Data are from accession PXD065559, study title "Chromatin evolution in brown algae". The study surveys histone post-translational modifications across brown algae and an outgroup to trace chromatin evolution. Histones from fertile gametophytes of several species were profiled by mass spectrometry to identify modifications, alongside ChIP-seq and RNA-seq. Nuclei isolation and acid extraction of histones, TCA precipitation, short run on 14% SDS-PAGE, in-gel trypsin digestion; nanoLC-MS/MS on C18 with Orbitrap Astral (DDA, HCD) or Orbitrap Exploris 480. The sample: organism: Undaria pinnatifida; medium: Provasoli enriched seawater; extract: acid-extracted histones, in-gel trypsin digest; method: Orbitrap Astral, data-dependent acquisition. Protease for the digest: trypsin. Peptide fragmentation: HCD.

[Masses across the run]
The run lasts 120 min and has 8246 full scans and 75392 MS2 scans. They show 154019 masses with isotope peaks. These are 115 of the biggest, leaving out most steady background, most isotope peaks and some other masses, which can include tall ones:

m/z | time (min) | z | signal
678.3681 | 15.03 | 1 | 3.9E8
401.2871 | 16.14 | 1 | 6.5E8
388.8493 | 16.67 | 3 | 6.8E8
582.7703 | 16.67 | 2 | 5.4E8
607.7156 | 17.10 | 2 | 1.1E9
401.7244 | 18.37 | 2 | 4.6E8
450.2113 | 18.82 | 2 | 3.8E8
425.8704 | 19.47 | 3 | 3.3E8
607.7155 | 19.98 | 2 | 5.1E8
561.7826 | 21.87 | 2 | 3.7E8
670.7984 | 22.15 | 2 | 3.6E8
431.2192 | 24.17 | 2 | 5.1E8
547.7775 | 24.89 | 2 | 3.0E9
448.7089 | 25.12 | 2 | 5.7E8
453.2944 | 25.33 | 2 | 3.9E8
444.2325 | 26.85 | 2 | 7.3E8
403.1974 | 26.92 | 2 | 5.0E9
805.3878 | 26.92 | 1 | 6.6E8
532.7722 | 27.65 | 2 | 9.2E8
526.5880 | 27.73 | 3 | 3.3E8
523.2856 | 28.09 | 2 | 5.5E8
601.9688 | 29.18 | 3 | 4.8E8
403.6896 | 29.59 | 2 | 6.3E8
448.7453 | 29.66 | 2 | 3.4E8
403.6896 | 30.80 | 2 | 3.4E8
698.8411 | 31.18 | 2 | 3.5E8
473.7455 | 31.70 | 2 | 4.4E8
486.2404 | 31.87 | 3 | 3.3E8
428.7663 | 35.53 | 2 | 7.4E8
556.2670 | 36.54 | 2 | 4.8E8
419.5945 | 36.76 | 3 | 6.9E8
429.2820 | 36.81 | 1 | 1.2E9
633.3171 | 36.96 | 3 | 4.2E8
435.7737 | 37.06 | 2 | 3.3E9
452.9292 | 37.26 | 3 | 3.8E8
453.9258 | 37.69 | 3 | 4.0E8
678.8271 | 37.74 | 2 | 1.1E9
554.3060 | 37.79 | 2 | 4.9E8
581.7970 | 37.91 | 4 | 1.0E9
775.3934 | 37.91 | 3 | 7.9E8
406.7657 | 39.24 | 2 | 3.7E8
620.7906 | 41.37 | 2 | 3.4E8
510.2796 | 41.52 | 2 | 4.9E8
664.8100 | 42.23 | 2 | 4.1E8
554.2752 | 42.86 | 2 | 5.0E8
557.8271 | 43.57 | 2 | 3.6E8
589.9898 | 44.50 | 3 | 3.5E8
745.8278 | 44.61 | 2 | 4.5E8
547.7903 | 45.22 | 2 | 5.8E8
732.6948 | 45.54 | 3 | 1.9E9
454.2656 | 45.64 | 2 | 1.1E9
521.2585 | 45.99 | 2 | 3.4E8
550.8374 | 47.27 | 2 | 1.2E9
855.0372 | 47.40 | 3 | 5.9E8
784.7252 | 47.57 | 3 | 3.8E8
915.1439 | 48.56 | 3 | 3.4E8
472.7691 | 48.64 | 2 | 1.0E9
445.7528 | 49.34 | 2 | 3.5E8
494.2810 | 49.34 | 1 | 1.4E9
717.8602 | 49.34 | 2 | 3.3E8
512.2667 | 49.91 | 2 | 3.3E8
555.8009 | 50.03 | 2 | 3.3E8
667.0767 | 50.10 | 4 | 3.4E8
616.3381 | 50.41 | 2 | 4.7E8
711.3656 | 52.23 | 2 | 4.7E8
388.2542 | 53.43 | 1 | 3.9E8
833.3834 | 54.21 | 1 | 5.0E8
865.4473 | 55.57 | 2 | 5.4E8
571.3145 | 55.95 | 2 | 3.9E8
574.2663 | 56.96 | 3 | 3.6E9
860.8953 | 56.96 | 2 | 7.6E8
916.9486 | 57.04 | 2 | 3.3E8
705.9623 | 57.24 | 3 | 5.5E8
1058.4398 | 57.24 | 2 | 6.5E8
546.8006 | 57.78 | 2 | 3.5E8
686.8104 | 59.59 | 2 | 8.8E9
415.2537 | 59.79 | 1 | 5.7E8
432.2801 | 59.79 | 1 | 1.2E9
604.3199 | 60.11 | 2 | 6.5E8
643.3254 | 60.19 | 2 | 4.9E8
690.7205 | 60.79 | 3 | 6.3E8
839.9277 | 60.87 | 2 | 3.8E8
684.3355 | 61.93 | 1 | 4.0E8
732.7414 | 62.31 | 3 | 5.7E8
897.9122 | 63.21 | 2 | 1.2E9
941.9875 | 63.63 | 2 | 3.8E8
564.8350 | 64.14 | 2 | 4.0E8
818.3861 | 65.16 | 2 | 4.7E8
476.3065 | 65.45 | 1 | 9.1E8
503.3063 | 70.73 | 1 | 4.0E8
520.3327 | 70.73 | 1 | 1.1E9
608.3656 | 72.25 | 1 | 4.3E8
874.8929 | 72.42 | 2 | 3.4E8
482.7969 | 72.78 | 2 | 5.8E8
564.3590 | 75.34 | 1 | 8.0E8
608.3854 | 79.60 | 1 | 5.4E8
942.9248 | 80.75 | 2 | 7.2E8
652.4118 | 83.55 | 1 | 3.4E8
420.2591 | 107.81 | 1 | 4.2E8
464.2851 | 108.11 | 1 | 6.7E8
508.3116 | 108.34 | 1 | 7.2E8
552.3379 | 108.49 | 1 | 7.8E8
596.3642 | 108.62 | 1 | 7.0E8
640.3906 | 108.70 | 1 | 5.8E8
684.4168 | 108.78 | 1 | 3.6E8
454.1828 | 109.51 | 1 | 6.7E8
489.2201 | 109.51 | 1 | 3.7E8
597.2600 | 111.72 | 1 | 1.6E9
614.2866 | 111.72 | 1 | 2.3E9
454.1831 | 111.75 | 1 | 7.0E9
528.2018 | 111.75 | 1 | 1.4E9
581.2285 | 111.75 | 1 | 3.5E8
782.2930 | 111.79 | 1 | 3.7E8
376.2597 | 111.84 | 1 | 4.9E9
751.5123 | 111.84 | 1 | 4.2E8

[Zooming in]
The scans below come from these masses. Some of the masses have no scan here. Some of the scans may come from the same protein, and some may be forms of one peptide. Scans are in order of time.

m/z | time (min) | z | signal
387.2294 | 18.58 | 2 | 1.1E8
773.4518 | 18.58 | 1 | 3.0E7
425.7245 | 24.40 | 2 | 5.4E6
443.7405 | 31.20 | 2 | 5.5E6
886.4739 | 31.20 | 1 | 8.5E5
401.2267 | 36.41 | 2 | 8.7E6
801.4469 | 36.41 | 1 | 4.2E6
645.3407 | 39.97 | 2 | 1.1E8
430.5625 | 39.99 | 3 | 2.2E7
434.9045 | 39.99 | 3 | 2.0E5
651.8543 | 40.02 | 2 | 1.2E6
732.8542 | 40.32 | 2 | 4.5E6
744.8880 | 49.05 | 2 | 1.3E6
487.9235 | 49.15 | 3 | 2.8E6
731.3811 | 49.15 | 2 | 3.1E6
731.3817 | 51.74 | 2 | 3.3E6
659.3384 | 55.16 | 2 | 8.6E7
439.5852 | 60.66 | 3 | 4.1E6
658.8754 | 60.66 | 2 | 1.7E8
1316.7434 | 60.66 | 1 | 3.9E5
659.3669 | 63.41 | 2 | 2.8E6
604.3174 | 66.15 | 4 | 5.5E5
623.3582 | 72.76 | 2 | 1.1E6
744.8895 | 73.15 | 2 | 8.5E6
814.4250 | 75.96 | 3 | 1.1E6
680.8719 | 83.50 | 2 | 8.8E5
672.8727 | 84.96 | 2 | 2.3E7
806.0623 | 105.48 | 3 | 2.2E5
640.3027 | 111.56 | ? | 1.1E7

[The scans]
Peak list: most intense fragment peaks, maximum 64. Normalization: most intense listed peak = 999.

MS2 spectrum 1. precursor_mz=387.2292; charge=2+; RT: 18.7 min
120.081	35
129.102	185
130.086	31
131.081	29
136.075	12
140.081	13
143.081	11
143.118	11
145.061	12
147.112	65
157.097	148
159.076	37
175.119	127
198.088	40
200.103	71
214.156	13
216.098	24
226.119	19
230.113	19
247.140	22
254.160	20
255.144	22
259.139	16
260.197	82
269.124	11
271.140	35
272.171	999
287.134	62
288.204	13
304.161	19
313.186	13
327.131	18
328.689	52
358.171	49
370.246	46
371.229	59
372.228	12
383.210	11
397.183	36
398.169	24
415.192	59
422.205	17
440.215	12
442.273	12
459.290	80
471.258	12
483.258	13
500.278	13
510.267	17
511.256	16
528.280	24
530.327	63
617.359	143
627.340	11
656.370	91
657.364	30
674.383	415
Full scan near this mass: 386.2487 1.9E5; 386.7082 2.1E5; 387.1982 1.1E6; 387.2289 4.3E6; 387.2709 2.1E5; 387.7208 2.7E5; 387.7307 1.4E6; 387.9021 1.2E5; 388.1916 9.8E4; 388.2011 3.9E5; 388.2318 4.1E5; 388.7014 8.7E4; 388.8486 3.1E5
Marked peaks:
y1 147.112
y2 260.197
y4 459.290
y5 530.327
y6 617.359
y7 674.383
b2 157.097
b7 627.340
y1-NH3 130.086
y3-H2O 370.246
y3-NH3 371.229
y7-H2O 656.370
y7-H2O++ 328.689
b3-H2O 226.119
a2 129.102
internal SA-CO 131.081
internal AA 143.081
internal GS 145.061
internal SA 159.076
internal GSA-H2O 198.088
internal AQ 200.103
internal GSA 216.098
internal SAA 230.113
internal AAQ 271.140
internal GSAA 287.134
internal AQI 313.186
internal SAAQ 358.171
Peptide matches:
  VGSAAQIK: almost certain, 99%
Source protein: ATP synthase subunit alpha (atpA, A0A6B7IHV9, Scytosiphon promiscuus)

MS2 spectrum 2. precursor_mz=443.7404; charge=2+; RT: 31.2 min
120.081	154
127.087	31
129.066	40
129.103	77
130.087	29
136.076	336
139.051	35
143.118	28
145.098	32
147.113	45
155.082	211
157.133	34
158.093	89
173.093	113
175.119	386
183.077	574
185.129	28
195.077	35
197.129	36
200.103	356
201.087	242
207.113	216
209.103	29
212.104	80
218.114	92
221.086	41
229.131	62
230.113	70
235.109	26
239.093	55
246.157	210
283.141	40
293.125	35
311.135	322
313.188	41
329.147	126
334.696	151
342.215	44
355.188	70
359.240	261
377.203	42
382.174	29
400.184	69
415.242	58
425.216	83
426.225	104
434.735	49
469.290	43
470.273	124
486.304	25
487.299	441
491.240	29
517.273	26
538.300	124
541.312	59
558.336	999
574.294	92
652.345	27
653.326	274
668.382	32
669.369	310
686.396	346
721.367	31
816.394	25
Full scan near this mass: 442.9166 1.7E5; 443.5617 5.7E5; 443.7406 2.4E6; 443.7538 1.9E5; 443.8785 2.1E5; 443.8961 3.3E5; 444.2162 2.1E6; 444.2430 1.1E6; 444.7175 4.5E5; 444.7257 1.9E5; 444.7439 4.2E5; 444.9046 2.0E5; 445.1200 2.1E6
Marked peaks:
y1 175.119
y2 246.157
y3 359.240
y4 487.299
y5 558.336
y6 686.396
b2 201.087
b3 329.147
b4 400.184
y1-NH3 158.093
y2-NH3 229.131
y3-NH3 342.215
y4-H2O 469.290
y4-NH3 470.273
y5-NH3 541.312
y6-NH3 669.369
b2-H2O 183.077
b3-H2O 311.135
b4-H2O 382.174
a2 173.093
prec-H2O++ 434.735
internal LA-CO 157.133
internal LA 185.129
internal QA 200.103
internal TQ-H2O 212.104
internal TQ 230.113
internal AQL 313.188
Peptide matches:
  (fo)-ATQAQLAR: highly likely, 90%
Source protein: ATP synthase subunit alpha (atpA, A0A6B7IHV9, Scytosiphon promiscuus)

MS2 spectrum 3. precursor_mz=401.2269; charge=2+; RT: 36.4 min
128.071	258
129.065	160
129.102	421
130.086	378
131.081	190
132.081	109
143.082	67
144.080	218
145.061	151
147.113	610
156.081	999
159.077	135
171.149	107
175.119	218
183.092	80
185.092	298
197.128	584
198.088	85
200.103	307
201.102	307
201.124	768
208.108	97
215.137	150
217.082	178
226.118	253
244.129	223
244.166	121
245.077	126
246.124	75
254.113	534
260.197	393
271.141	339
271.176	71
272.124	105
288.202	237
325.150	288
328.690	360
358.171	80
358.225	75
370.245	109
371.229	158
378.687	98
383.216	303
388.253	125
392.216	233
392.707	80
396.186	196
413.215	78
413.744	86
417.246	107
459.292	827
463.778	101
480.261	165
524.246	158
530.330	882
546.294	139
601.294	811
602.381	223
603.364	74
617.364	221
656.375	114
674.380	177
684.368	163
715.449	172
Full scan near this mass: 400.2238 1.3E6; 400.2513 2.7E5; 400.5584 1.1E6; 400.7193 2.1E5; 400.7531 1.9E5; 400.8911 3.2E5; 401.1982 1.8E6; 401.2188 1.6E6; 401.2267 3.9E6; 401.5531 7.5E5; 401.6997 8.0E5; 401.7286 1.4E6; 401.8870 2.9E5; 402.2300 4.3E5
Compared with scan 1, the neutral mass is about 28.00 Da heavier. Recurring here: scan 1's y1, y2, y4, y5, y6 and y7. Shifted by that mass: that scan's b2 to 185.092.
Marked peaks:
y1 147.113
y2 260.197
y3 388.253
y4 459.292
y5 530.330
y6 617.364
y7 674.380
b1 128.071
b2 185.092
b3 272.124
y1-H2O 129.102
y1-NH3 130.086
y3-H2O 370.245
y3-NH3 371.229
y7-H2O 656.375
y7-H2O++ 328.690
b3-H2O 254.113
b4-H2O 325.150
b5-H2O 396.186
b6-H2O 524.246
a3 244.129
internal SA-CO 131.081
internal AA 143.082
internal GS 145.061
internal SA 159.077
internal AQ 200.103
internal AAQ 271.141
internal SAAQ 358.171
Peptide matches:
  (fo)-VGSAAQIK: highly likely, 90%
Source protein: ATP synthase subunit alpha (atpA, A0A6B7IHV9, Scytosiphon promiscuus)

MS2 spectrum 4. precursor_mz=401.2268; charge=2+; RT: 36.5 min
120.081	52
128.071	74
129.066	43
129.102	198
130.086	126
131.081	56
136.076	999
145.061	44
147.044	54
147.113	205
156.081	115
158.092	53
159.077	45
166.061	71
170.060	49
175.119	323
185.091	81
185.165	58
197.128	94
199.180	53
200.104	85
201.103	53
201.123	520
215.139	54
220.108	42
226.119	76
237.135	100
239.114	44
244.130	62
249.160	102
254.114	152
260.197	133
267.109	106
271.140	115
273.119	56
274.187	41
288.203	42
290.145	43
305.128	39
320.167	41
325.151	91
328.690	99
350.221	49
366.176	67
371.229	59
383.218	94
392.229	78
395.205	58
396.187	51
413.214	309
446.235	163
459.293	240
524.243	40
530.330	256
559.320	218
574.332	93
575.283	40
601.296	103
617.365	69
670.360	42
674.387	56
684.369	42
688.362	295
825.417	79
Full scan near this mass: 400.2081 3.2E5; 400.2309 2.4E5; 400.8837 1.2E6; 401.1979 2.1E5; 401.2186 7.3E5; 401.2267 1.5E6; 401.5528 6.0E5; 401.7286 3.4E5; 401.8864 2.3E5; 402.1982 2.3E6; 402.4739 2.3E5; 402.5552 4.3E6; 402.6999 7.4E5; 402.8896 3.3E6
The same precursor as scan 3 and at about the same time. Recurring here: scan 3's b1, b2, y1, y2, y4, y5, y6 and y7.
Marked peaks:
y1 147.113
y2 260.197
y4 459.293
y5 530.330
y6 617.365
y7 674.387
b1 128.071
b2 185.091
y1-H2O 129.102
y1-NH3 130.086
y3-NH3 371.229
y7-H2O++ 328.690
b3-H2O 254.114
b4-H2O 325.151
b5-H2O 396.187
b6-H2O 524.243
a3 244.130
internal AAQ 271.140
Peptide matches:
  (fo)-VGSAAQIK: highly likely, 85%
Source protein: ATP synthase subunit alpha (atpA, A0A6B7IHV9, Scytosiphon promiscuus)

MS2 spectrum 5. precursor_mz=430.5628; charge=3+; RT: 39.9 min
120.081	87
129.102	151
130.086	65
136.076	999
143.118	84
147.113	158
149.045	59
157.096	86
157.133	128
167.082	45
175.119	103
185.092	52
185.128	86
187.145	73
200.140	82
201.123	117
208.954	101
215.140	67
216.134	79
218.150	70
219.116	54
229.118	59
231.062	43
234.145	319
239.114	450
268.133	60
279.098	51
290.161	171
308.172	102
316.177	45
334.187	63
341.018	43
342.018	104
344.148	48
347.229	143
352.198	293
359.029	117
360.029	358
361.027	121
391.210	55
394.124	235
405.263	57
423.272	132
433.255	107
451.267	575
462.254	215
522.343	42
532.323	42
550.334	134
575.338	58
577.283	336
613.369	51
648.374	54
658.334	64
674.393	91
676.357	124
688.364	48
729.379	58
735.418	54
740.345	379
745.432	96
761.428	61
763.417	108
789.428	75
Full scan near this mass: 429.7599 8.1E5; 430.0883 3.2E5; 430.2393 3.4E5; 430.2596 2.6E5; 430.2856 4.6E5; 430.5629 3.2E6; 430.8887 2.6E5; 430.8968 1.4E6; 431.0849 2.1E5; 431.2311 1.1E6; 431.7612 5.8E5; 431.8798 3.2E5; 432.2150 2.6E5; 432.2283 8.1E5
Marked peaks:
y1 147.113
y2 234.145
y3 347.229
y4 462.254
y5 577.283
y6 740.345
b2 239.114
b3 352.198
b4 451.267
b5 550.334
y1-H2O 129.102
y1-NH3 130.086
y2-H2O 216.134
b3-H2O 334.187
b4-H2O 433.255
b5-H2O 532.323
a4 423.272
a5 522.343
internal TL-CO 187.145
internal LS 201.123
internal TL 215.140
internal DL 229.118
internal DD 231.062
internal YD 279.098
internal DDL 344.148
internal YDD 394.124
immonium Y 136.076
Peptide matches:
  HTLVVYDDLSK: almost certain, 99%
Source protein: ATP synthase subunit alpha (atpA, A0A6B7IHV9, Scytosiphon promiscuus)

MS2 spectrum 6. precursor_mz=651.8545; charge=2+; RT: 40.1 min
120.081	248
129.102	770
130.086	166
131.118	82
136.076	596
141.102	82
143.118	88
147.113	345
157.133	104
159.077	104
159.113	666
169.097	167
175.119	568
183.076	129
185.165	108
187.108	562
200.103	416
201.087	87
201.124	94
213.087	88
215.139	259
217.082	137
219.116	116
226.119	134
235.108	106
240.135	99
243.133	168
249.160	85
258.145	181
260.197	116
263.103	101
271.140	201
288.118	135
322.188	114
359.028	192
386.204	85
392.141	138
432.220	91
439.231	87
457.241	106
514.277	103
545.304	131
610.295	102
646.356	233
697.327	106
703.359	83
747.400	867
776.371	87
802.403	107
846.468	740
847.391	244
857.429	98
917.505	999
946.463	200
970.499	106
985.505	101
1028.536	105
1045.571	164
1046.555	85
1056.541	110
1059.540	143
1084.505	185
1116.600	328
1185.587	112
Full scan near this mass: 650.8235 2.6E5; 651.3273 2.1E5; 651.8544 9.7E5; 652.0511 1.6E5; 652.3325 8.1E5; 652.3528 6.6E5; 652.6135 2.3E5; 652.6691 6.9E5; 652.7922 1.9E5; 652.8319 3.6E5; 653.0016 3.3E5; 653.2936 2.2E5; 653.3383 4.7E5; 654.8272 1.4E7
Marked peaks:
y1 175.119
y3 432.220
y4 545.304
y5 646.356
y6 747.400
y7 846.468
y8 917.505
y9 1045.571
y10 1116.600
b2 187.108
b3 258.145
b4 386.204
b5 457.241
y9-NH3 1028.536
y9-H2O++ 514.277
b2-H2O 169.097
b3-H2O 240.135
b5-H2O 439.231
a2 159.113
internal AQ 200.103
internal VT 201.124
internal TL 215.139
internal AQA 271.140
Peptide matches:
  SVAQAVTTLQER: almost certain, 99%
Source protein: ATP synthase subunit alpha (atpA, A0A6B7IHV9, Scytosiphon promiscuus)

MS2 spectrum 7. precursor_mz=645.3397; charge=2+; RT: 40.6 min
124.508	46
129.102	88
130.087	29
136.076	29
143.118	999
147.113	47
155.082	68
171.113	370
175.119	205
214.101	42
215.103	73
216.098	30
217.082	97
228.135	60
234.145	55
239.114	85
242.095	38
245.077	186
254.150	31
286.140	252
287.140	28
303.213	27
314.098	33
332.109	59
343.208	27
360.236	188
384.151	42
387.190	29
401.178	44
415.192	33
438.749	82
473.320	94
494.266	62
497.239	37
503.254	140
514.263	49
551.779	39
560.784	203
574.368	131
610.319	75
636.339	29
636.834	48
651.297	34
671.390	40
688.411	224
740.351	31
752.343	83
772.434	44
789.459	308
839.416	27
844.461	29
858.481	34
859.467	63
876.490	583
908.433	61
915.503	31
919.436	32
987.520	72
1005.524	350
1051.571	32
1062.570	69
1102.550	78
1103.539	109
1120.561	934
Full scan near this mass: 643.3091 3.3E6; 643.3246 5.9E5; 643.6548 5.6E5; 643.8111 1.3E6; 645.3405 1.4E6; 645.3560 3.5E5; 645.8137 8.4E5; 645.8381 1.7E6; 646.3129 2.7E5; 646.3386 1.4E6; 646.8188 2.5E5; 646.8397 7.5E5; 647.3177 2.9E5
The same neutral mass as scan 5, in a different charge state. The peaks in common include that scan's b2, y1, y2 and y6.
Marked peaks:
y1 147.113
y2 234.145
y6 740.351
y7 839.416
y9 1051.571
b2 239.114
y1-H2O 129.102
y1-NH3 130.087
prec-H2O++ 636.339
prec-NH3++ 636.834
immonium Y 136.076
Peptide matches:
  HTLVVYDDLSK: highly likely, 90%
Source protein: ATP synthase subunit alpha (atpA, A0A6B7IHV9, Scytosiphon promiscuus)

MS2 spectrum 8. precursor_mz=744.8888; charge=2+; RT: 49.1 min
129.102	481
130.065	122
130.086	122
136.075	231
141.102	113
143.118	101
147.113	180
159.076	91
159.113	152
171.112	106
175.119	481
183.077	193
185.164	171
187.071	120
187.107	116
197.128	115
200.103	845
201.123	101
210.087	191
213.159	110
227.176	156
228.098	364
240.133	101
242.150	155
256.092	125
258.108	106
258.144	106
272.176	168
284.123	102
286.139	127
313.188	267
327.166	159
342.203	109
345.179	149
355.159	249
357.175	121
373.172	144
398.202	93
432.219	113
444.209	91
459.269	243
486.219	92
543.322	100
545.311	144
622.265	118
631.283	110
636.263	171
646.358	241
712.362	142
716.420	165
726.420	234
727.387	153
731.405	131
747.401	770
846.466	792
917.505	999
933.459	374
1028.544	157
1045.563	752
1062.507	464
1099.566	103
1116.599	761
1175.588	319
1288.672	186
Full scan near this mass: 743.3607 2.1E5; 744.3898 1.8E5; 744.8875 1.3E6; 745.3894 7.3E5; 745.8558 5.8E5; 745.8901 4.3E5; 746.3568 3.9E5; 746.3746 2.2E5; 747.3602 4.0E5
Against scan 6, the neutral mass is about 186.07 Da heavier. The peaks in common include scan 6's y1, y3, y5, y6, y7, y8, y9 and y10. Moved by the same mass: that scan's b2 to 373.172 (b4 here), b3 to 444.209 (b5 here).
Marked peaks:
y1 175.119
y3 432.219
y5 646.358
y6 747.401
y7 846.466
y8 917.505
y9 1045.563
y10 1116.599
b2 187.071
b4 373.172
b5 444.209
y9-NH3 1028.544
y10-NH3 1099.566
b3-H2O 256.092
b4-H2O 355.159
a2 159.076
a4 345.179
internal VA-CO 143.118
internal SV-CO 159.113
internal VA 171.112
internal SV 187.107
internal AQ 200.103
internal VT 201.123
internal SVA-H2O 240.133
internal LQ 242.150
internal QE 258.108
internal SVA 258.144
Peptide matches:
  (fo)-ASSVAQAVTTLQER: about even, 60%
  AS(fo)SVAQAVTTLQER: less likely, 15%
  ASS(fo)VAQAVTTLQER: less likely, 10%
Positional isomers that this scan does not fully resolve.
Source protein: ATP synthase subunit alpha (atpA, A0A6B7IHV9, Scytosiphon promiscuus)

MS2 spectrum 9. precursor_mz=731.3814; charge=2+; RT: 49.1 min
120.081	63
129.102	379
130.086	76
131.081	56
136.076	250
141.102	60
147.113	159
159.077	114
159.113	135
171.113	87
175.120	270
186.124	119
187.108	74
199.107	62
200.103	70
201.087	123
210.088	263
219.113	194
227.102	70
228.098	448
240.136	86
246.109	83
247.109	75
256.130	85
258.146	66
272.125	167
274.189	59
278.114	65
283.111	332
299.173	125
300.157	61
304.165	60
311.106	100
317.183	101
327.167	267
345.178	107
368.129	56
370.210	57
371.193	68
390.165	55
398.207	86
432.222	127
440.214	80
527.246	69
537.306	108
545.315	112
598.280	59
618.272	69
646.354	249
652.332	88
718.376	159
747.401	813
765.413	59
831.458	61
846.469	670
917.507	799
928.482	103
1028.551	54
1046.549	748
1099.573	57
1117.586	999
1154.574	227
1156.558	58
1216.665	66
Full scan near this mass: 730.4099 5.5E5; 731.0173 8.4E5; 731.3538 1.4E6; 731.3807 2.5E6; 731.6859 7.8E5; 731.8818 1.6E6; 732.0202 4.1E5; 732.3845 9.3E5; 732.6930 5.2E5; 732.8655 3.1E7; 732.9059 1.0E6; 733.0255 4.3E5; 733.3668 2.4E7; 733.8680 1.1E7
Against scan 6, this peptide measures about 159.05 Da heavier. Shared peaks include that scan's y1, y3, y5, y6, y7 and y8.
Marked peaks:
y1 175.120
y2 304.165
y3 432.222
y5 646.354
y6 747.401
y7 846.469
y8 917.507
y9 1046.549
y10 1117.586
y11 1216.665
b2 159.077
b3 246.109
b4 345.178
y10-H2O 1099.573
b3-H2O 228.098
b4-H2O 327.167
b5-H2O 398.207
b6-H2O 527.246
b7-H2O 598.280
a2 131.081
a4 317.183
internal SV-CO 159.113
internal VA 171.113
internal SV 187.108
internal AQ(deam) 201.087
internal SVA-H2O 240.136
internal SVA 258.146
internal AQ(deam)A 272.125
internal VAQ(deam) 300.157
internal LQE 371.193
Peptide matches:
  ASSVAQ(deam)AVTTLQER: almost certain, 99%
Source protein: ATP synthase subunit alpha (atpA, A0A6B7IHV9, Scytosiphon promiscuus)

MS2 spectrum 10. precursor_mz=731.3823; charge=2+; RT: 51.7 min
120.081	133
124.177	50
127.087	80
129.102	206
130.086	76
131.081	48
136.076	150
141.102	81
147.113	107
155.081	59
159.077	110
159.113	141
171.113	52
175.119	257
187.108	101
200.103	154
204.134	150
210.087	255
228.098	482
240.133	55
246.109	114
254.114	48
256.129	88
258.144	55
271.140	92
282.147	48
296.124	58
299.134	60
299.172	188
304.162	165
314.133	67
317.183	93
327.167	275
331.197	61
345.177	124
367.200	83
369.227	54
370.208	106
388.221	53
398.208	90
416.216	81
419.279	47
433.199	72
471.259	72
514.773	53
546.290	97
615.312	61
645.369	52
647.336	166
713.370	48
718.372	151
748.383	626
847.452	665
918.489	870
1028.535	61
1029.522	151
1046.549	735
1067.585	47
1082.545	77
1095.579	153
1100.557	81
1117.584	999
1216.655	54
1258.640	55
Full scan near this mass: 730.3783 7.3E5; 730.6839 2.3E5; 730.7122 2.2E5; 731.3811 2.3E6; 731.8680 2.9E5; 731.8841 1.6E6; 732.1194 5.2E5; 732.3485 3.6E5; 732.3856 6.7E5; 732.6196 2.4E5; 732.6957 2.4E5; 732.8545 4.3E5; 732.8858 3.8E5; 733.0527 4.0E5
Same precursor as scan 9, but 3 min later. A modification may sit on another residue here, which would move the fragments between the two sites. The peaks in common include that scan's b2, b3, b4, y1, y2, y9, y10 and y11.
Marked peaks:
y1 175.119
y2 304.162
y4 546.290
y5 647.336
y6 748.383
y7 847.452
y8 918.489
y9 1046.549
y10 1117.584
y11 1216.655
b2 159.077
b3 246.109
b4 345.177
b5 416.216
b7 615.312
y9-H2O 1028.535
y9-NH3 1029.522
y9-H2O++ 514.773
y10-NH3 1100.557
b3-H2O 228.098
b4-H2O 327.167
b5-H2O 398.208
a2 131.081
a4 317.183
a5 388.221
internal SV-CO 159.113
internal VA 171.113
internal SV 187.108
internal AQ 200.103
internal SVA-H2O 240.133
internal SVA 258.144
internal AQA 271.140
internal VAQ 299.172
internal VAQA 370.208
Peptide matches:
  ASSVAQAVTTLQ(deam)ER: almost certain, 99%
Source protein: ATP synthase subunit alpha (atpA, A0A6B7IHV9, Scytosiphon promiscuus)

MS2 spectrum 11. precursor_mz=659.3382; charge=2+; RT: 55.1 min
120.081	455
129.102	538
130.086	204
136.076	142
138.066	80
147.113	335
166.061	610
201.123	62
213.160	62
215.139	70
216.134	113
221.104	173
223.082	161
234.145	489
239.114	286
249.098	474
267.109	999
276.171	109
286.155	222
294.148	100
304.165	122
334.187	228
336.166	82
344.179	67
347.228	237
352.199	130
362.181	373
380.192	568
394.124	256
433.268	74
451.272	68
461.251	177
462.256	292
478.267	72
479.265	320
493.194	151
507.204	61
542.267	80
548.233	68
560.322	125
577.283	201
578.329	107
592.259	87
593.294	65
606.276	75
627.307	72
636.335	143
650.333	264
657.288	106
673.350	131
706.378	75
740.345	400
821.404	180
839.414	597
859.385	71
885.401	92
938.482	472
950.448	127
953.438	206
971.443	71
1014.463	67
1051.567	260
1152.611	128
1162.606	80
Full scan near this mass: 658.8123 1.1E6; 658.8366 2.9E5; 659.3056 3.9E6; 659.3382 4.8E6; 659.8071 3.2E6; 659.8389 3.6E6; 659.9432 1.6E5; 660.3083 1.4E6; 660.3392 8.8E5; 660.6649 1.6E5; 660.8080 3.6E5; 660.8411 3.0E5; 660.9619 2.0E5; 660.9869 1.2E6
Against scan 5, the neutral mass is about 28.00 Da heavier. Shared peaks include scan 5's y1, y2, y3, y4, y5 and y6. Moved by the same mass: scan 5's b2 to 267.109, b3 to 380.192, b4 to 479.265, b5 to 578.329.
Marked peaks:
y1 147.113
y2 234.145
y3 347.228
y4 462.256
y5 577.283
y6 740.345
y7 839.414
y8 938.482
y9 1051.567
y10 1152.611
b1 166.061
b2 267.109
b3 380.192
b4 479.265
b5 578.329
b8 971.443
y1-H2O 129.102
y1-NH3 130.086
y2-H2O 216.134
y7-H2O 821.404
b2-H2O 249.098
b3-H2O 362.181
b4-H2O 461.251
b5-H2O 560.322
b8-H2O 953.438
a1 138.066
a2 239.114
a3 352.199
prec-H2O++ 650.333
internal LS 201.123
internal LV 213.160
internal TL 215.139
internal YDD 394.124
internal VYDD 493.194
internal YDDL 507.204
immonium Y 136.076
Peptide matches:
  (fo)-HTLVVYDDLSK: highly likely, 90%
Source protein: ATP synthase subunit alpha (atpA, A0A6B7IHV9, Scytosiphon promiscuus)

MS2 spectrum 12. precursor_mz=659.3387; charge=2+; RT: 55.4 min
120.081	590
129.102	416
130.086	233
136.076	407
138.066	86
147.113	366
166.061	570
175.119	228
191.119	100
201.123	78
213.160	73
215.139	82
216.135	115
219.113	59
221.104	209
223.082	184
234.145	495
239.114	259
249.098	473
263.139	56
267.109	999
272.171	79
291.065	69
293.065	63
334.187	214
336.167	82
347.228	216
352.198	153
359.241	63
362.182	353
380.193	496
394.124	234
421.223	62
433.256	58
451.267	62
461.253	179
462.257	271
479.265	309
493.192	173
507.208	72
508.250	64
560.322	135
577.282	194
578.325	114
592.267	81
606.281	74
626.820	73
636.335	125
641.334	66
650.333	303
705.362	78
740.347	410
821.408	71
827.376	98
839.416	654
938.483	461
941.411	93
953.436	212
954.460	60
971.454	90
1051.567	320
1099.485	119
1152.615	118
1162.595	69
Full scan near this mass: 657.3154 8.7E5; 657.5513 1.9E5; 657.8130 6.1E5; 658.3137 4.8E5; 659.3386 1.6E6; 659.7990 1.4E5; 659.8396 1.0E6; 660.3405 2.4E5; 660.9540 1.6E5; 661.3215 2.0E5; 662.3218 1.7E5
Same precursor as scan 11 and at about the same time. The peaks in common include scan 11's y3, y4, y5, y6, y7, y8, y9 and y10.
Marked peaks:
y1 147.113
y2 234.145
y3 347.228
y4 462.257
y5 577.282
y6 740.347
y7 839.416
y8 938.483
y9 1051.567
y10 1152.615
b1 166.061
b2 267.109
b3 380.193
b4 479.265
b5 578.325
b8 971.454
y1-H2O 129.102
y1-NH3 130.086
y2-H2O 216.135
y7-H2O 821.408
b2-H2O 249.098
b3-H2O 362.182
b4-H2O 461.253
b5-H2O 560.322
b8-H2O 953.436
a1 138.066
a2 239.114
a3 352.198
a4 451.267
prec-H2O++ 650.333
internal LS 201.123
internal LV 213.160
internal TL 215.139
internal VY 263.139
internal YDD 394.124
internal VYDD 493.192
internal YDDL 507.208
immonium Y 136.076
Peptide matches:
  (fo)-HTLVVYDDLSK: highly likely, 90%
Source protein: ATP synthase subunit alpha (atpA, A0A6B7IHV9, Scytosiphon promiscuus)

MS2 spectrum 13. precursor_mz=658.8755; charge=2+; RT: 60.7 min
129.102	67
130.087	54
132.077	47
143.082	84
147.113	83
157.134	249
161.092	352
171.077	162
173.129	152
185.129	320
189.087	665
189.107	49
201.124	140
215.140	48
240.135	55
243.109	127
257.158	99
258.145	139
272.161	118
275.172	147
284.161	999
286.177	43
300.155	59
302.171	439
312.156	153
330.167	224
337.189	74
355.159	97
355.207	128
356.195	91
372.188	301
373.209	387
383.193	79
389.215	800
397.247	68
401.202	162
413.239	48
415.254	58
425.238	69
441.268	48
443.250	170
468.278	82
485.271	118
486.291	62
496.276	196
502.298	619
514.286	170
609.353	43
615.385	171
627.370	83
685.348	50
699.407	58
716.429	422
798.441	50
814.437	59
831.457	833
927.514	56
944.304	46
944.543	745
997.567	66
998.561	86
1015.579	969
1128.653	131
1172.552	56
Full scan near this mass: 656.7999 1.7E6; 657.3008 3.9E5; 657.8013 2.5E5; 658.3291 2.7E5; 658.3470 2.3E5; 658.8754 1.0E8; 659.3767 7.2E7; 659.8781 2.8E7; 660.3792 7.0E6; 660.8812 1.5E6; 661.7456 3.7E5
Marked peaks:
y1 147.113
y2 275.172
y3 389.215
y4 502.298
y5 615.385
y6 716.429
y7 831.457
y8 944.543
y9 1015.579
y10 1128.653
b2 189.087
b3 302.171
b4 373.209
b5 486.291
y1-H2O 129.102
y1-NH3 130.087
y2-H2O 257.158
y2-NH3 258.145
y3-NH3 372.188
y4-NH3 485.271
y6-NH3 699.407
y7-NH3 814.437
y8-NH3 927.514
y9-H2O 997.567
y9-NH3 998.561
b2-H2O 171.077
b3-H2O 284.161
b5-H2O 468.278
a2 161.092
internal IA-CO 157.134
internal SI-CO 173.129
internal IA 185.129
internal SI 201.124
internal TI 215.140
internal NQ 243.109
internal SIA 272.161
internal ALD 300.155
internal LDT-H2O 312.156
internal LDT 330.167
internal INQ 356.195
internal ALDT 401.202
internal IALD 413.239
internal LDTI 443.250
Peptide matches:
  TSIALDTIINQK: almost certain, 99%
Source protein: ATP synthase subunit alpha (atpA, A0A6B7IHV9, Scytosiphon promiscuus)

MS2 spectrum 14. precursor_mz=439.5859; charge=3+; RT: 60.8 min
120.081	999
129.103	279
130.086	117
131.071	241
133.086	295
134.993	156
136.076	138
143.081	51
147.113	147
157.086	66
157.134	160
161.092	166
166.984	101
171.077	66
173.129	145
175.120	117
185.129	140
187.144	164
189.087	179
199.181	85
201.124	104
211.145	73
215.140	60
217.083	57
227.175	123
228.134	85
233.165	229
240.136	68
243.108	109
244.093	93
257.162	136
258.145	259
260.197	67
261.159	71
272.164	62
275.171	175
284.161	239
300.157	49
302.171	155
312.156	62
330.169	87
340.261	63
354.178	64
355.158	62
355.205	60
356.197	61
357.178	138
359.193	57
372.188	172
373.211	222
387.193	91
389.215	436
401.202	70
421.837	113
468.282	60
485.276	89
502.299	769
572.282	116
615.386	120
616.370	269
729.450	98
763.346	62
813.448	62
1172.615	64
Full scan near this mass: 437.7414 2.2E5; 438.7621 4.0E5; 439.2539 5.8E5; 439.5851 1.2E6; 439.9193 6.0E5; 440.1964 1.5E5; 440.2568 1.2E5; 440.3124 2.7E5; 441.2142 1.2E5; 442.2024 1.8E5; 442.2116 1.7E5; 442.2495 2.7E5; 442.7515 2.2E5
Same neutral mass as scan 13, in a different charge state and at about the same time. Recurring here: that scan's b2, b3, b4, y1, y2, y3, y4 and y5.
Marked peaks:
y1 147.113
y2 275.171
y3 389.215
y4 502.299
y5 615.386
b2 189.087
b3 302.171
b4 373.211
y1-H2O 129.103
y1-NH3 130.086
y2-H2O 257.162
y2-NH3 258.145
y3-NH3 372.188
y4-NH3 485.276
y7-H2O 813.448
b2-H2O 171.077
b3-H2O 284.161
b5-H2O 468.282
a2 161.092
internal ALD 300.157
internal LDT-H2O 312.156
internal LDT 330.169
internal ALDT 401.202
Peptide matches:
  TSIALDTIINQK: almost certain, 99%
Source protein: ATP synthase subunit alpha (atpA, A0A6B7IHV9, Scytosiphon promiscuus)

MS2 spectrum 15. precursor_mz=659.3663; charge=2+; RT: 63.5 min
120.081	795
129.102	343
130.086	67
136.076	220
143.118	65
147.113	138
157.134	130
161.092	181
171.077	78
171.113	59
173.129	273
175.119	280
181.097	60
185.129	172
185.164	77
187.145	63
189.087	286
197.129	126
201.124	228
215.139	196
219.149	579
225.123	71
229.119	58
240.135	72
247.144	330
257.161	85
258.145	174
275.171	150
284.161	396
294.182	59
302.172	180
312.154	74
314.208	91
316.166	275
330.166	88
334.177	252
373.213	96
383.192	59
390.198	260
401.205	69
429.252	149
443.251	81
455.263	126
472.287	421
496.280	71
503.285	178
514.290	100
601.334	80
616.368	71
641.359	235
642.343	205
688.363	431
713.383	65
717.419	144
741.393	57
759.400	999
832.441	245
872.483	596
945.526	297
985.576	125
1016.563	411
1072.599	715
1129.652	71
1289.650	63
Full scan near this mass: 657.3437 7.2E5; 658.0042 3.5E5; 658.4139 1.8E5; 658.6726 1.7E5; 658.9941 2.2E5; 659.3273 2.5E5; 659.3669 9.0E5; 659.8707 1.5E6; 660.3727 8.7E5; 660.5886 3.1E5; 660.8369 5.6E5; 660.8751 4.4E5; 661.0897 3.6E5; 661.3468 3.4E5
Compared with scan 13, the neutral mass is about 0.98 Da heavier. Shared peaks include that scan's b2, b3, b4, y1 and y2. Shifted by that mass: that scan's y3 to 390.198, y4 to 503.285, y5 to 616.368, y6 to 717.419, y7 to 832.441.
Marked peaks:
y1 147.113
y2 275.171
y3 390.198
y4 503.285
y5 616.368
y6 717.419
y7 832.441
y8 945.526
y9 1016.563
y10 1129.652
b2 189.087
b3 302.172
b4 373.213
y1-H2O 129.102
y1-NH3 130.086
y2-H2O 257.161
y2-NH3 258.145
b2-H2O 171.077
b3-H2O 284.161
a2 161.092
internal LDT-H2O 312.154
internal LDT 330.166
internal ALDT 401.205
internal LDTI 443.251
Peptide matches:
  TSIALDTIIN(deam)QK: almost certain, 99%
Source protein: ATP synthase subunit alpha (atpA, A0A6B7IHV9, Scytosiphon promiscuus)

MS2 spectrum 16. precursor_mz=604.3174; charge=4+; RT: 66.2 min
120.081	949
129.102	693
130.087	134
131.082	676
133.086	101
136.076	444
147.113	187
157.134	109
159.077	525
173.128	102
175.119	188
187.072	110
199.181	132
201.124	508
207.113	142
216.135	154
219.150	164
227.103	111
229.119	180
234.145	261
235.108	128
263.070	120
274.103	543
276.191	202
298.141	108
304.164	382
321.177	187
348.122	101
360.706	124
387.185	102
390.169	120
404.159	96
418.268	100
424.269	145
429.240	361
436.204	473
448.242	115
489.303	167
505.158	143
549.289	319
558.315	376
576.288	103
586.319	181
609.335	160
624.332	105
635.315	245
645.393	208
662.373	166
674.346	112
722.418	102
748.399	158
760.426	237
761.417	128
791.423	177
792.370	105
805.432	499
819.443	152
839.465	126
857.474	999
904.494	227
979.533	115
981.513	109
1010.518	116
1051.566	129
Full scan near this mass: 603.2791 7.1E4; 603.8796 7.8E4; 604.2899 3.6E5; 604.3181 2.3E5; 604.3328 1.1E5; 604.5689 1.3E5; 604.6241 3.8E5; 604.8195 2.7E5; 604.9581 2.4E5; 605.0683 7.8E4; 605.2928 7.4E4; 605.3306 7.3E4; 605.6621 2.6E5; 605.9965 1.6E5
Marked peaks:
y1 147.113
y2 234.145
y3 321.177
y4 436.204
y5 549.289
y6 662.373
y8 904.494
b2 201.124
b5 635.315
b6 748.399
b7 819.443
b12++ 674.346
y1-H2O 129.102
y1-NH3 130.087
y2-H2O 216.135
b17-NH3++ 981.513
a2 173.128
internal PEY 390.169
immonium Y 136.076
Peptide matches:
  SIRDYLASSKPEYLEIIN(deam)SSK: almost certain, 99%
Source protein: ATP synthase subunit alpha (atpA, A0A6B7IHV9, Scytosiphon promiscuus)

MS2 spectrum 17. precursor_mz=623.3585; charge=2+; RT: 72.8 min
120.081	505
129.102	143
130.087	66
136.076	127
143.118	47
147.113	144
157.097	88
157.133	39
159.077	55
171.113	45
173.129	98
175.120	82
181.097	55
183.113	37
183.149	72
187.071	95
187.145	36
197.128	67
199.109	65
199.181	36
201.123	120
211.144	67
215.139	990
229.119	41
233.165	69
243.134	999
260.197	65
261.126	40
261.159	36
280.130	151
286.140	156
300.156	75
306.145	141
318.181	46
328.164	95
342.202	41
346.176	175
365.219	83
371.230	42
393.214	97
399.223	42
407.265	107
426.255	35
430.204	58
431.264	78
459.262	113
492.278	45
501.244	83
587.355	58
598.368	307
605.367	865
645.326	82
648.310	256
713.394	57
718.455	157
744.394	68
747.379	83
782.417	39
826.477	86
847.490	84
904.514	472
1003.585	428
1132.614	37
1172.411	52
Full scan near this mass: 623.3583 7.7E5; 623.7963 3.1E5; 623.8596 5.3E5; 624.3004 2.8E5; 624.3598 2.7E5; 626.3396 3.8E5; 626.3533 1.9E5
Marked peaks:
y1 147.113
y2 260.197
y3 407.265
y5 605.367
y6 718.455
y7 847.490
y8 904.514
y9 1003.585
y10 1132.614
b2 243.134
b3 342.202
b4 399.223
y1-H2O 129.102
y1-NH3 130.087
y5-H2O 587.355
a2 215.139
a4 371.230
internal VG 157.097
internal GE-CO 159.077
internal PT-CO 171.113
internal PT-H2O 181.097
internal IP-CO 183.149
internal GE 187.071
internal PT 199.109
internal EV-CO 201.123
internal IP 211.144
internal EV 229.119
internal FI-CO 233.165
internal FI 261.159
internal EVG 286.140
internal GEI 300.156
internal PTF-H2O 328.164
internal PTF 346.176
internal IPTF 459.262
immonium F 120.081
Peptide matches:
  LEVGEIPTFIK: almost certain, 99%
Source protein: ATP synthase subunit alpha (atpA, A0A6B7IHV9, Scytosiphon promiscuus)

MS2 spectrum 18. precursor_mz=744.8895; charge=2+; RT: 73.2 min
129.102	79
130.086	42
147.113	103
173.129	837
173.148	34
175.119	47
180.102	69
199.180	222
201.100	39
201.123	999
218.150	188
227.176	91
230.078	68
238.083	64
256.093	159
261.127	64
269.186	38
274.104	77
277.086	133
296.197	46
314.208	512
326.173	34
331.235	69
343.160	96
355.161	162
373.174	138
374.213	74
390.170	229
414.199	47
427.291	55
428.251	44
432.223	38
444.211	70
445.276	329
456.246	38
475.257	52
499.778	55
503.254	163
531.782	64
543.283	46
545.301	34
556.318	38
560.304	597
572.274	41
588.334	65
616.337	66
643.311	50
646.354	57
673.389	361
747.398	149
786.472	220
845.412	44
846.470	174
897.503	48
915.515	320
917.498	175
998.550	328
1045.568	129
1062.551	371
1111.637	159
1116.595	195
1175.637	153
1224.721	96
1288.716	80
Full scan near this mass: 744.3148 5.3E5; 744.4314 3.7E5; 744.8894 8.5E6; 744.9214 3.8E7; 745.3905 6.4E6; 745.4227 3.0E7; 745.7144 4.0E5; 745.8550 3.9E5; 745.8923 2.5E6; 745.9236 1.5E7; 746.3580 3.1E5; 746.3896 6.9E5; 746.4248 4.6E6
Compared with scan 9, the neutral mass is about 27.02 Da heavier. The peaks in common include that scan's y1, y3, y5, y6, y7 and y8.
Marked peaks:
y1 175.119
y3 432.223
y4 545.301
y5 646.354
y6 747.398
y7 846.470
y8 917.498
y9 1045.568
y10 1116.595
b3 274.104
b4 373.174
b5 444.211
b6 572.274
b7 643.311
b3-H2O 256.093
b4-H2O 355.161
Peptide matches:
  (fo)-ASSVAQAVTTLQER: more likely than not, 75%
  AS(fo)SVAQAVTTLQER: less likely, 5%
  ASS(fo)VAQAVTTLQER: less likely, 5%
Positional isomers that this scan does not fully resolve.
Source protein: ATP synthase subunit alpha (atpA, A0A6B7IHV9, Scytosiphon promiscuus)

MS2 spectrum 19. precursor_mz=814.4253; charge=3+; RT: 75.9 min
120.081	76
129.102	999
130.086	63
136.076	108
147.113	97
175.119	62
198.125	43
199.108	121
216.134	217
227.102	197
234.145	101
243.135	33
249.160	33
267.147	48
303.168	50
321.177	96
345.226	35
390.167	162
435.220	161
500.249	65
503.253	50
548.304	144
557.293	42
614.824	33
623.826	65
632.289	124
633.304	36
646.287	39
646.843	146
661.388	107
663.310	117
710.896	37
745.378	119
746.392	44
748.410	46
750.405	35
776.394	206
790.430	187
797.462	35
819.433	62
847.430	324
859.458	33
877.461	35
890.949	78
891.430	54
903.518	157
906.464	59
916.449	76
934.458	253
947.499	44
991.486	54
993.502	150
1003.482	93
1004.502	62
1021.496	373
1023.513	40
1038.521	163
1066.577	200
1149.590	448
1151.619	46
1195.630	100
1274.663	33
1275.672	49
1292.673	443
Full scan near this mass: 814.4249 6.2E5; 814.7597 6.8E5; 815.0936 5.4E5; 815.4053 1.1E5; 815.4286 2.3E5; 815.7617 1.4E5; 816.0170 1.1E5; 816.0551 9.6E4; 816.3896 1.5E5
Against scan 16, this peptide measures about 27.01 Da heavier. Recurring here: that scan's y1, y2 and y3.
Marked peaks:
y1 147.113
y2 234.145
y3 321.177
y4 435.220
y5 548.304
y6 661.388
y7 790.430
y8 903.518
y9 1066.577
y10 1195.630
y11 1292.673
y11++ 646.843
b4 500.249
b5 663.310
b6 776.394
b7 847.430
b8 934.458
b9 1021.496
b10 1149.590
b11++ 623.826
b15++ 890.949
y1-H2O 129.102
y1-NH3 130.086
y2-H2O 216.134
y3-H2O 303.168
y11-H2O 1274.663
b5-NH3 646.287
b8-H2O 916.449
b9-H2O 1003.482
b11-H2O++ 614.824
a7 819.433
a8 906.464
a9 993.502
internal PE-CO 199.108
internal PE 227.102
internal LE 243.135
internal PEY 390.167
internal PEYL 503.253
internal PEYLE 632.289
internal PEYLEI 745.378
immonium Y 136.076
y11-H2O isotope 1275.672
Peptide matches:
  (fo)-SIRDYLASSKPEYLEIINSSK: more likely than not, 80%
Source protein: ATP synthase subunit alpha (atpA, A0A6B7IHV9, Scytosiphon promiscuus), if the peptide is right

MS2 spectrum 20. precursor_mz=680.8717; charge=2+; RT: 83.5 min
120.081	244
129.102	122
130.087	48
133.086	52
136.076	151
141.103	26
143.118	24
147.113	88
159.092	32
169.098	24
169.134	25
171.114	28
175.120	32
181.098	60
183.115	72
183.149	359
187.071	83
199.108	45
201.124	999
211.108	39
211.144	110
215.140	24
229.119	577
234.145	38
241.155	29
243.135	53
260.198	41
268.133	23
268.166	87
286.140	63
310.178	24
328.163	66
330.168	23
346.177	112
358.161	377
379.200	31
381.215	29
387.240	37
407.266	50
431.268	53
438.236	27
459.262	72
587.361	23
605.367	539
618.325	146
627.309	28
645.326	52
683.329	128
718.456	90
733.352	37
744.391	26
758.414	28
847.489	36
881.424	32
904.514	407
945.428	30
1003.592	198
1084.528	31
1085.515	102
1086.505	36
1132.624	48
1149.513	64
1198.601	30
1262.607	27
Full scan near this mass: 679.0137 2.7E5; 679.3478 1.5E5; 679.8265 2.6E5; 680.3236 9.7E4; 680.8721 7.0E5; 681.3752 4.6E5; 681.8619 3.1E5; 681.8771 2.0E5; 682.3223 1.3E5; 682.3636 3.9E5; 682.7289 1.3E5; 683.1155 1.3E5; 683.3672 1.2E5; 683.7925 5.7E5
Compared with scan 17, the neutral mass is about 115.03 Da heavier. Shared peaks include scan 17's y2, y3, y5, y6, y7, y8, y9 and y10. Shifted by that mass: that scan's b2 to 358.161 (b3 here).
Marked peaks:
y1 147.113
y2 260.198
y3 407.266
y5 605.367
y6 718.456
y7 847.489
y8 904.514
y9 1003.592
y10 1132.624
b2 229.119
b3 358.161
y1-H2O 129.102
y1-NH3 130.087
y5-H2O 587.361
b2-H2O 211.108
a2 201.124
a3 330.168
internal PT-CO 171.114
internal PT-H2O 181.098
internal IP-CO 183.149
internal GE 187.071
internal PT 199.108
internal IP 211.144
internal LE-CO 215.140
internal LE 243.135
internal EVG 286.140
internal PTF 346.177
internal IPTF 459.262
immonium F 120.081
Peptide matches:
  DLEVGEIPTFIK: almost certain, 99%
Source protein: ATP synthase subunit alpha (atpA, A0A6B7IHV9, Scytosiphon promiscuus)

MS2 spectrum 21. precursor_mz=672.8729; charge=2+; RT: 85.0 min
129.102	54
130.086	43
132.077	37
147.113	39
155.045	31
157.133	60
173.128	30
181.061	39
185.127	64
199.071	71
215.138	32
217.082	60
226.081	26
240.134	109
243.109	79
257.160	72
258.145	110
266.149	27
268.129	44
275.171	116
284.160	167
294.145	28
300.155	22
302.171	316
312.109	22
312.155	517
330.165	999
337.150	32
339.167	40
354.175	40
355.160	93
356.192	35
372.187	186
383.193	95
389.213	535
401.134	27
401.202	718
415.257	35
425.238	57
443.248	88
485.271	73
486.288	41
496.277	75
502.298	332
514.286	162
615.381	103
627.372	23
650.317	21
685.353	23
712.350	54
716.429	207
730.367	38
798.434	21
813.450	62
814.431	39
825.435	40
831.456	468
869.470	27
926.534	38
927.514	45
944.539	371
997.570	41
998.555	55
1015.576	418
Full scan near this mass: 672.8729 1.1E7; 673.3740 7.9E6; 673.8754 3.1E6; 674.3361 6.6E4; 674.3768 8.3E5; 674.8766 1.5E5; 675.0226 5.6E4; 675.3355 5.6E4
Compared with scan 13, the neutral mass is about 27.99 Da heavier. Recurring here: scan 13's y2, y3, y4, y5, y6, y7, y8 and y9. Moved by the same mass: scan 13's b2 to 217.082, b3 to 330.165, b4 to 401.202, b5 to 514.286.
Marked peaks:
y1 147.113
y2 275.171
y3 389.213
y4 502.298
y5 615.381
y6 716.429
y7 831.456
y8 944.539
y9 1015.576
b2 217.082
b3 330.165
b4 401.202
b5 514.286
b7 730.367
y1-H2O 129.102
y1-NH3 130.086
y2-H2O 257.160
y2-NH3 258.145
y3-NH3 372.187
y4-NH3 485.271
y7-H2O 813.450
y7-NH3 814.431
y8-H2O 926.534
y8-NH3 927.514
y9-H2O 997.570
y9-NH3 998.555
b2-H2O 199.071
b3-H2O 312.155
b4-H2O 383.193
b5-H2O 496.277
b7-H2O 712.350
b8-H2O 825.435
a3 302.171
a5 486.288
internal IA-CO 157.133
internal IA 185.127
internal TI 215.138
internal NQ 243.109
internal ALD 300.155
internal INQ 356.192
internal LDTI 443.248
Peptide matches:
  (fo)-TSIALDTIINQK: highly likely, 85%
Source protein: ATP synthase subunit alpha (atpA, A0A6B7IHV9, Scytosiphon promiscuus)

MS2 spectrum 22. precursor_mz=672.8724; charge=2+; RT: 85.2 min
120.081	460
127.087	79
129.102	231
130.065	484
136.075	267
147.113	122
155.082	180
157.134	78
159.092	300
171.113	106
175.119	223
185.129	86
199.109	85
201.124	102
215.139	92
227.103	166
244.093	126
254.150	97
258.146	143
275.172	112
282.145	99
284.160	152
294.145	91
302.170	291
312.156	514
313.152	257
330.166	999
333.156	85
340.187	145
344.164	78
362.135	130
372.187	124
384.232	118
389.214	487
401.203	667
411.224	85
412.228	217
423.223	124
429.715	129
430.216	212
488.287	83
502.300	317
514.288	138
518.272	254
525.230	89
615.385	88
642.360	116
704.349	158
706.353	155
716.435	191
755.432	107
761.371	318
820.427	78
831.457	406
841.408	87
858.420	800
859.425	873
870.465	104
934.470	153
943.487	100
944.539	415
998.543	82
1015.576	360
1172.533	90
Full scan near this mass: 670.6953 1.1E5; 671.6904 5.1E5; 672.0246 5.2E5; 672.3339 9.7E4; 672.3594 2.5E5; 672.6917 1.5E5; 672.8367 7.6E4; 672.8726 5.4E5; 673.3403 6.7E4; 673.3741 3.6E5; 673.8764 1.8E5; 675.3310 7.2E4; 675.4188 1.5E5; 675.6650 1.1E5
Same precursor as scan 21 and at about the same time. Shared peaks include that scan's y2, y3, y4, y5, y6, y7, y8 and y9.
Marked peaks:
y1 147.113
y2 275.172
y3 389.214
y4 502.300
y5 615.385
y6 716.435
y7 831.457
y8 944.539
y9 1015.576
b3 330.166
b4 401.203
b5 514.288
y1-H2O 129.102
y2-NH3 258.146
y3-NH3 372.187
y9-NH3 998.543
b3-H2O 312.156
a3 302.170
Peptide matches:
  (fo)-TSIALDTIINQK: highly likely, 85%
Source protein: ATP synthase subunit alpha (atpA, A0A6B7IHV9, Scytosiphon promiscuus)

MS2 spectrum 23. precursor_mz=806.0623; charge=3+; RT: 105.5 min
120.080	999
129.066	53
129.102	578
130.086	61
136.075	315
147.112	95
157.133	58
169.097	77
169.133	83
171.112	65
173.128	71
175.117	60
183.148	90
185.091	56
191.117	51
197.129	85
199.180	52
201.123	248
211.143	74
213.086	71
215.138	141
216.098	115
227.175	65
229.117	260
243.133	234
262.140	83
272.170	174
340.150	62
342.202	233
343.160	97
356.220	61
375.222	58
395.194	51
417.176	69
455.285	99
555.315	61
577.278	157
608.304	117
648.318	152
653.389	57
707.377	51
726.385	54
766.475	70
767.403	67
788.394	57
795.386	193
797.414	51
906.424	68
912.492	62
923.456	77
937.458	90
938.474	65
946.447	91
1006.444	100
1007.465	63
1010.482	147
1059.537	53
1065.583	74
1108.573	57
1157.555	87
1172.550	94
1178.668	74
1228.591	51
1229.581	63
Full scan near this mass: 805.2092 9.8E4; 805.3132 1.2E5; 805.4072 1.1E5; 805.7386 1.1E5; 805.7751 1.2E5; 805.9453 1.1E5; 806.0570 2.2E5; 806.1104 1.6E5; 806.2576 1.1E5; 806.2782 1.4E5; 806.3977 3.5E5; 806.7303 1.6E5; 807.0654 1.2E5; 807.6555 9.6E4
Marked peaks:
y1 147.112
y2 262.140
y3 375.222
y5 577.278
y6 648.318
y7 795.386
y8 923.456
y9 1010.482
y10 1157.555
y11 1228.591
b2 243.133
b3 356.220
b5 555.315
b8 946.447
b9 1059.537
y1-H2O 129.102
y1-NH3 130.086
y8-NH3 906.424
a2 215.138
immonium F 120.080
Peptide matches:
  LELAQFDELEAFSQFASDLDK: highly likely, 90%
Source protein: ATP synthase subunit alpha (atpA, A0A6B7IHV9, Scytosiphon promiscuus)

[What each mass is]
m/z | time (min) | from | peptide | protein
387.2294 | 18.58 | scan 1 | VGSAAQIK | atpA
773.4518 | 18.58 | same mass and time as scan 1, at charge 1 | VGSAAQIK | atpA
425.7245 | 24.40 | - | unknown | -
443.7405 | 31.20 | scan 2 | (fo)-ATQAQLAR | atpA
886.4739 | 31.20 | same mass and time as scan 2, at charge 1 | (fo)-ATQAQLAR | atpA
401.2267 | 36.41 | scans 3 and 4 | (fo)-VGSAAQIK | atpA
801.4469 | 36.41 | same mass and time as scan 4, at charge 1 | (fo)-VGSAAQIK | atpA
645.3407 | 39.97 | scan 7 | HTLVVYDDLSK | atpA
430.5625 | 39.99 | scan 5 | HTLVVYDDLSK | atpA
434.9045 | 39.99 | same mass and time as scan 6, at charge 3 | SVAQAVTTLQER | atpA
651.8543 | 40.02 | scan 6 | SVAQAVTTLQER | atpA
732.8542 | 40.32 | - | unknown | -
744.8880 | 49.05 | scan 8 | (fo)-ASSVAQAVTTLQER (site uncertain) | atpA
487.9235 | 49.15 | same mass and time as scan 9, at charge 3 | ASSVAQ(deam)AVTTLQER | atpA
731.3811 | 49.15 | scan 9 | ASSVAQ(deam)AVTTLQER | atpA
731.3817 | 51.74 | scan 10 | ASSVAQAVTTLQ(deam)ER | atpA
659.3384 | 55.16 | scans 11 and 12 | (fo)-HTLVVYDDLSK | atpA
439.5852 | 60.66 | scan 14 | TSIALDTIINQK | atpA
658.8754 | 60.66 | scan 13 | TSIALDTIINQK | atpA
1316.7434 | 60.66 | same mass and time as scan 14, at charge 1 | TSIALDTIINQK | atpA
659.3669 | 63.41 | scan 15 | TSIALDTIIN(deam)QK | atpA
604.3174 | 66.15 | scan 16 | SIRDYLASSKPEYLEIIN(deam)SSK | atpA
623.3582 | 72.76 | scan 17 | LEVGEIPTFIK | atpA
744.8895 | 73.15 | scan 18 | (fo)-ASSVAQAVTTLQER (site uncertain) | atpA
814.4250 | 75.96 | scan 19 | (fo)-SIRDYLASSKPEYLEIINSSK (uncertain) | atpA, if the peptide is right
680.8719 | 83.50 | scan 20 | DLEVGEIPTFIK | atpA
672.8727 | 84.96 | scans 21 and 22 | (fo)-TSIALDTIINQK | atpA
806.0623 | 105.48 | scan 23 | LELAQFDELEAFSQFASDLDK | atpA
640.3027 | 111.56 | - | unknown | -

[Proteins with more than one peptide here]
- Scans 1, 2, 3, 4, 5, 6, 7, 8, 9, 10, 11, 12, 13, 14, 15, 16, 17, 18, 20, 21, 22 and 23: 10 peptides of ATP synthase subunit alpha (atpA, A0A6B7IHV9, Scytosiphon promiscuus). These scans cover residues 175-186, 201-214, 254-264, 365-372, 383-411 and 446-478 of its 501 residues. Scan 19 may belong here too.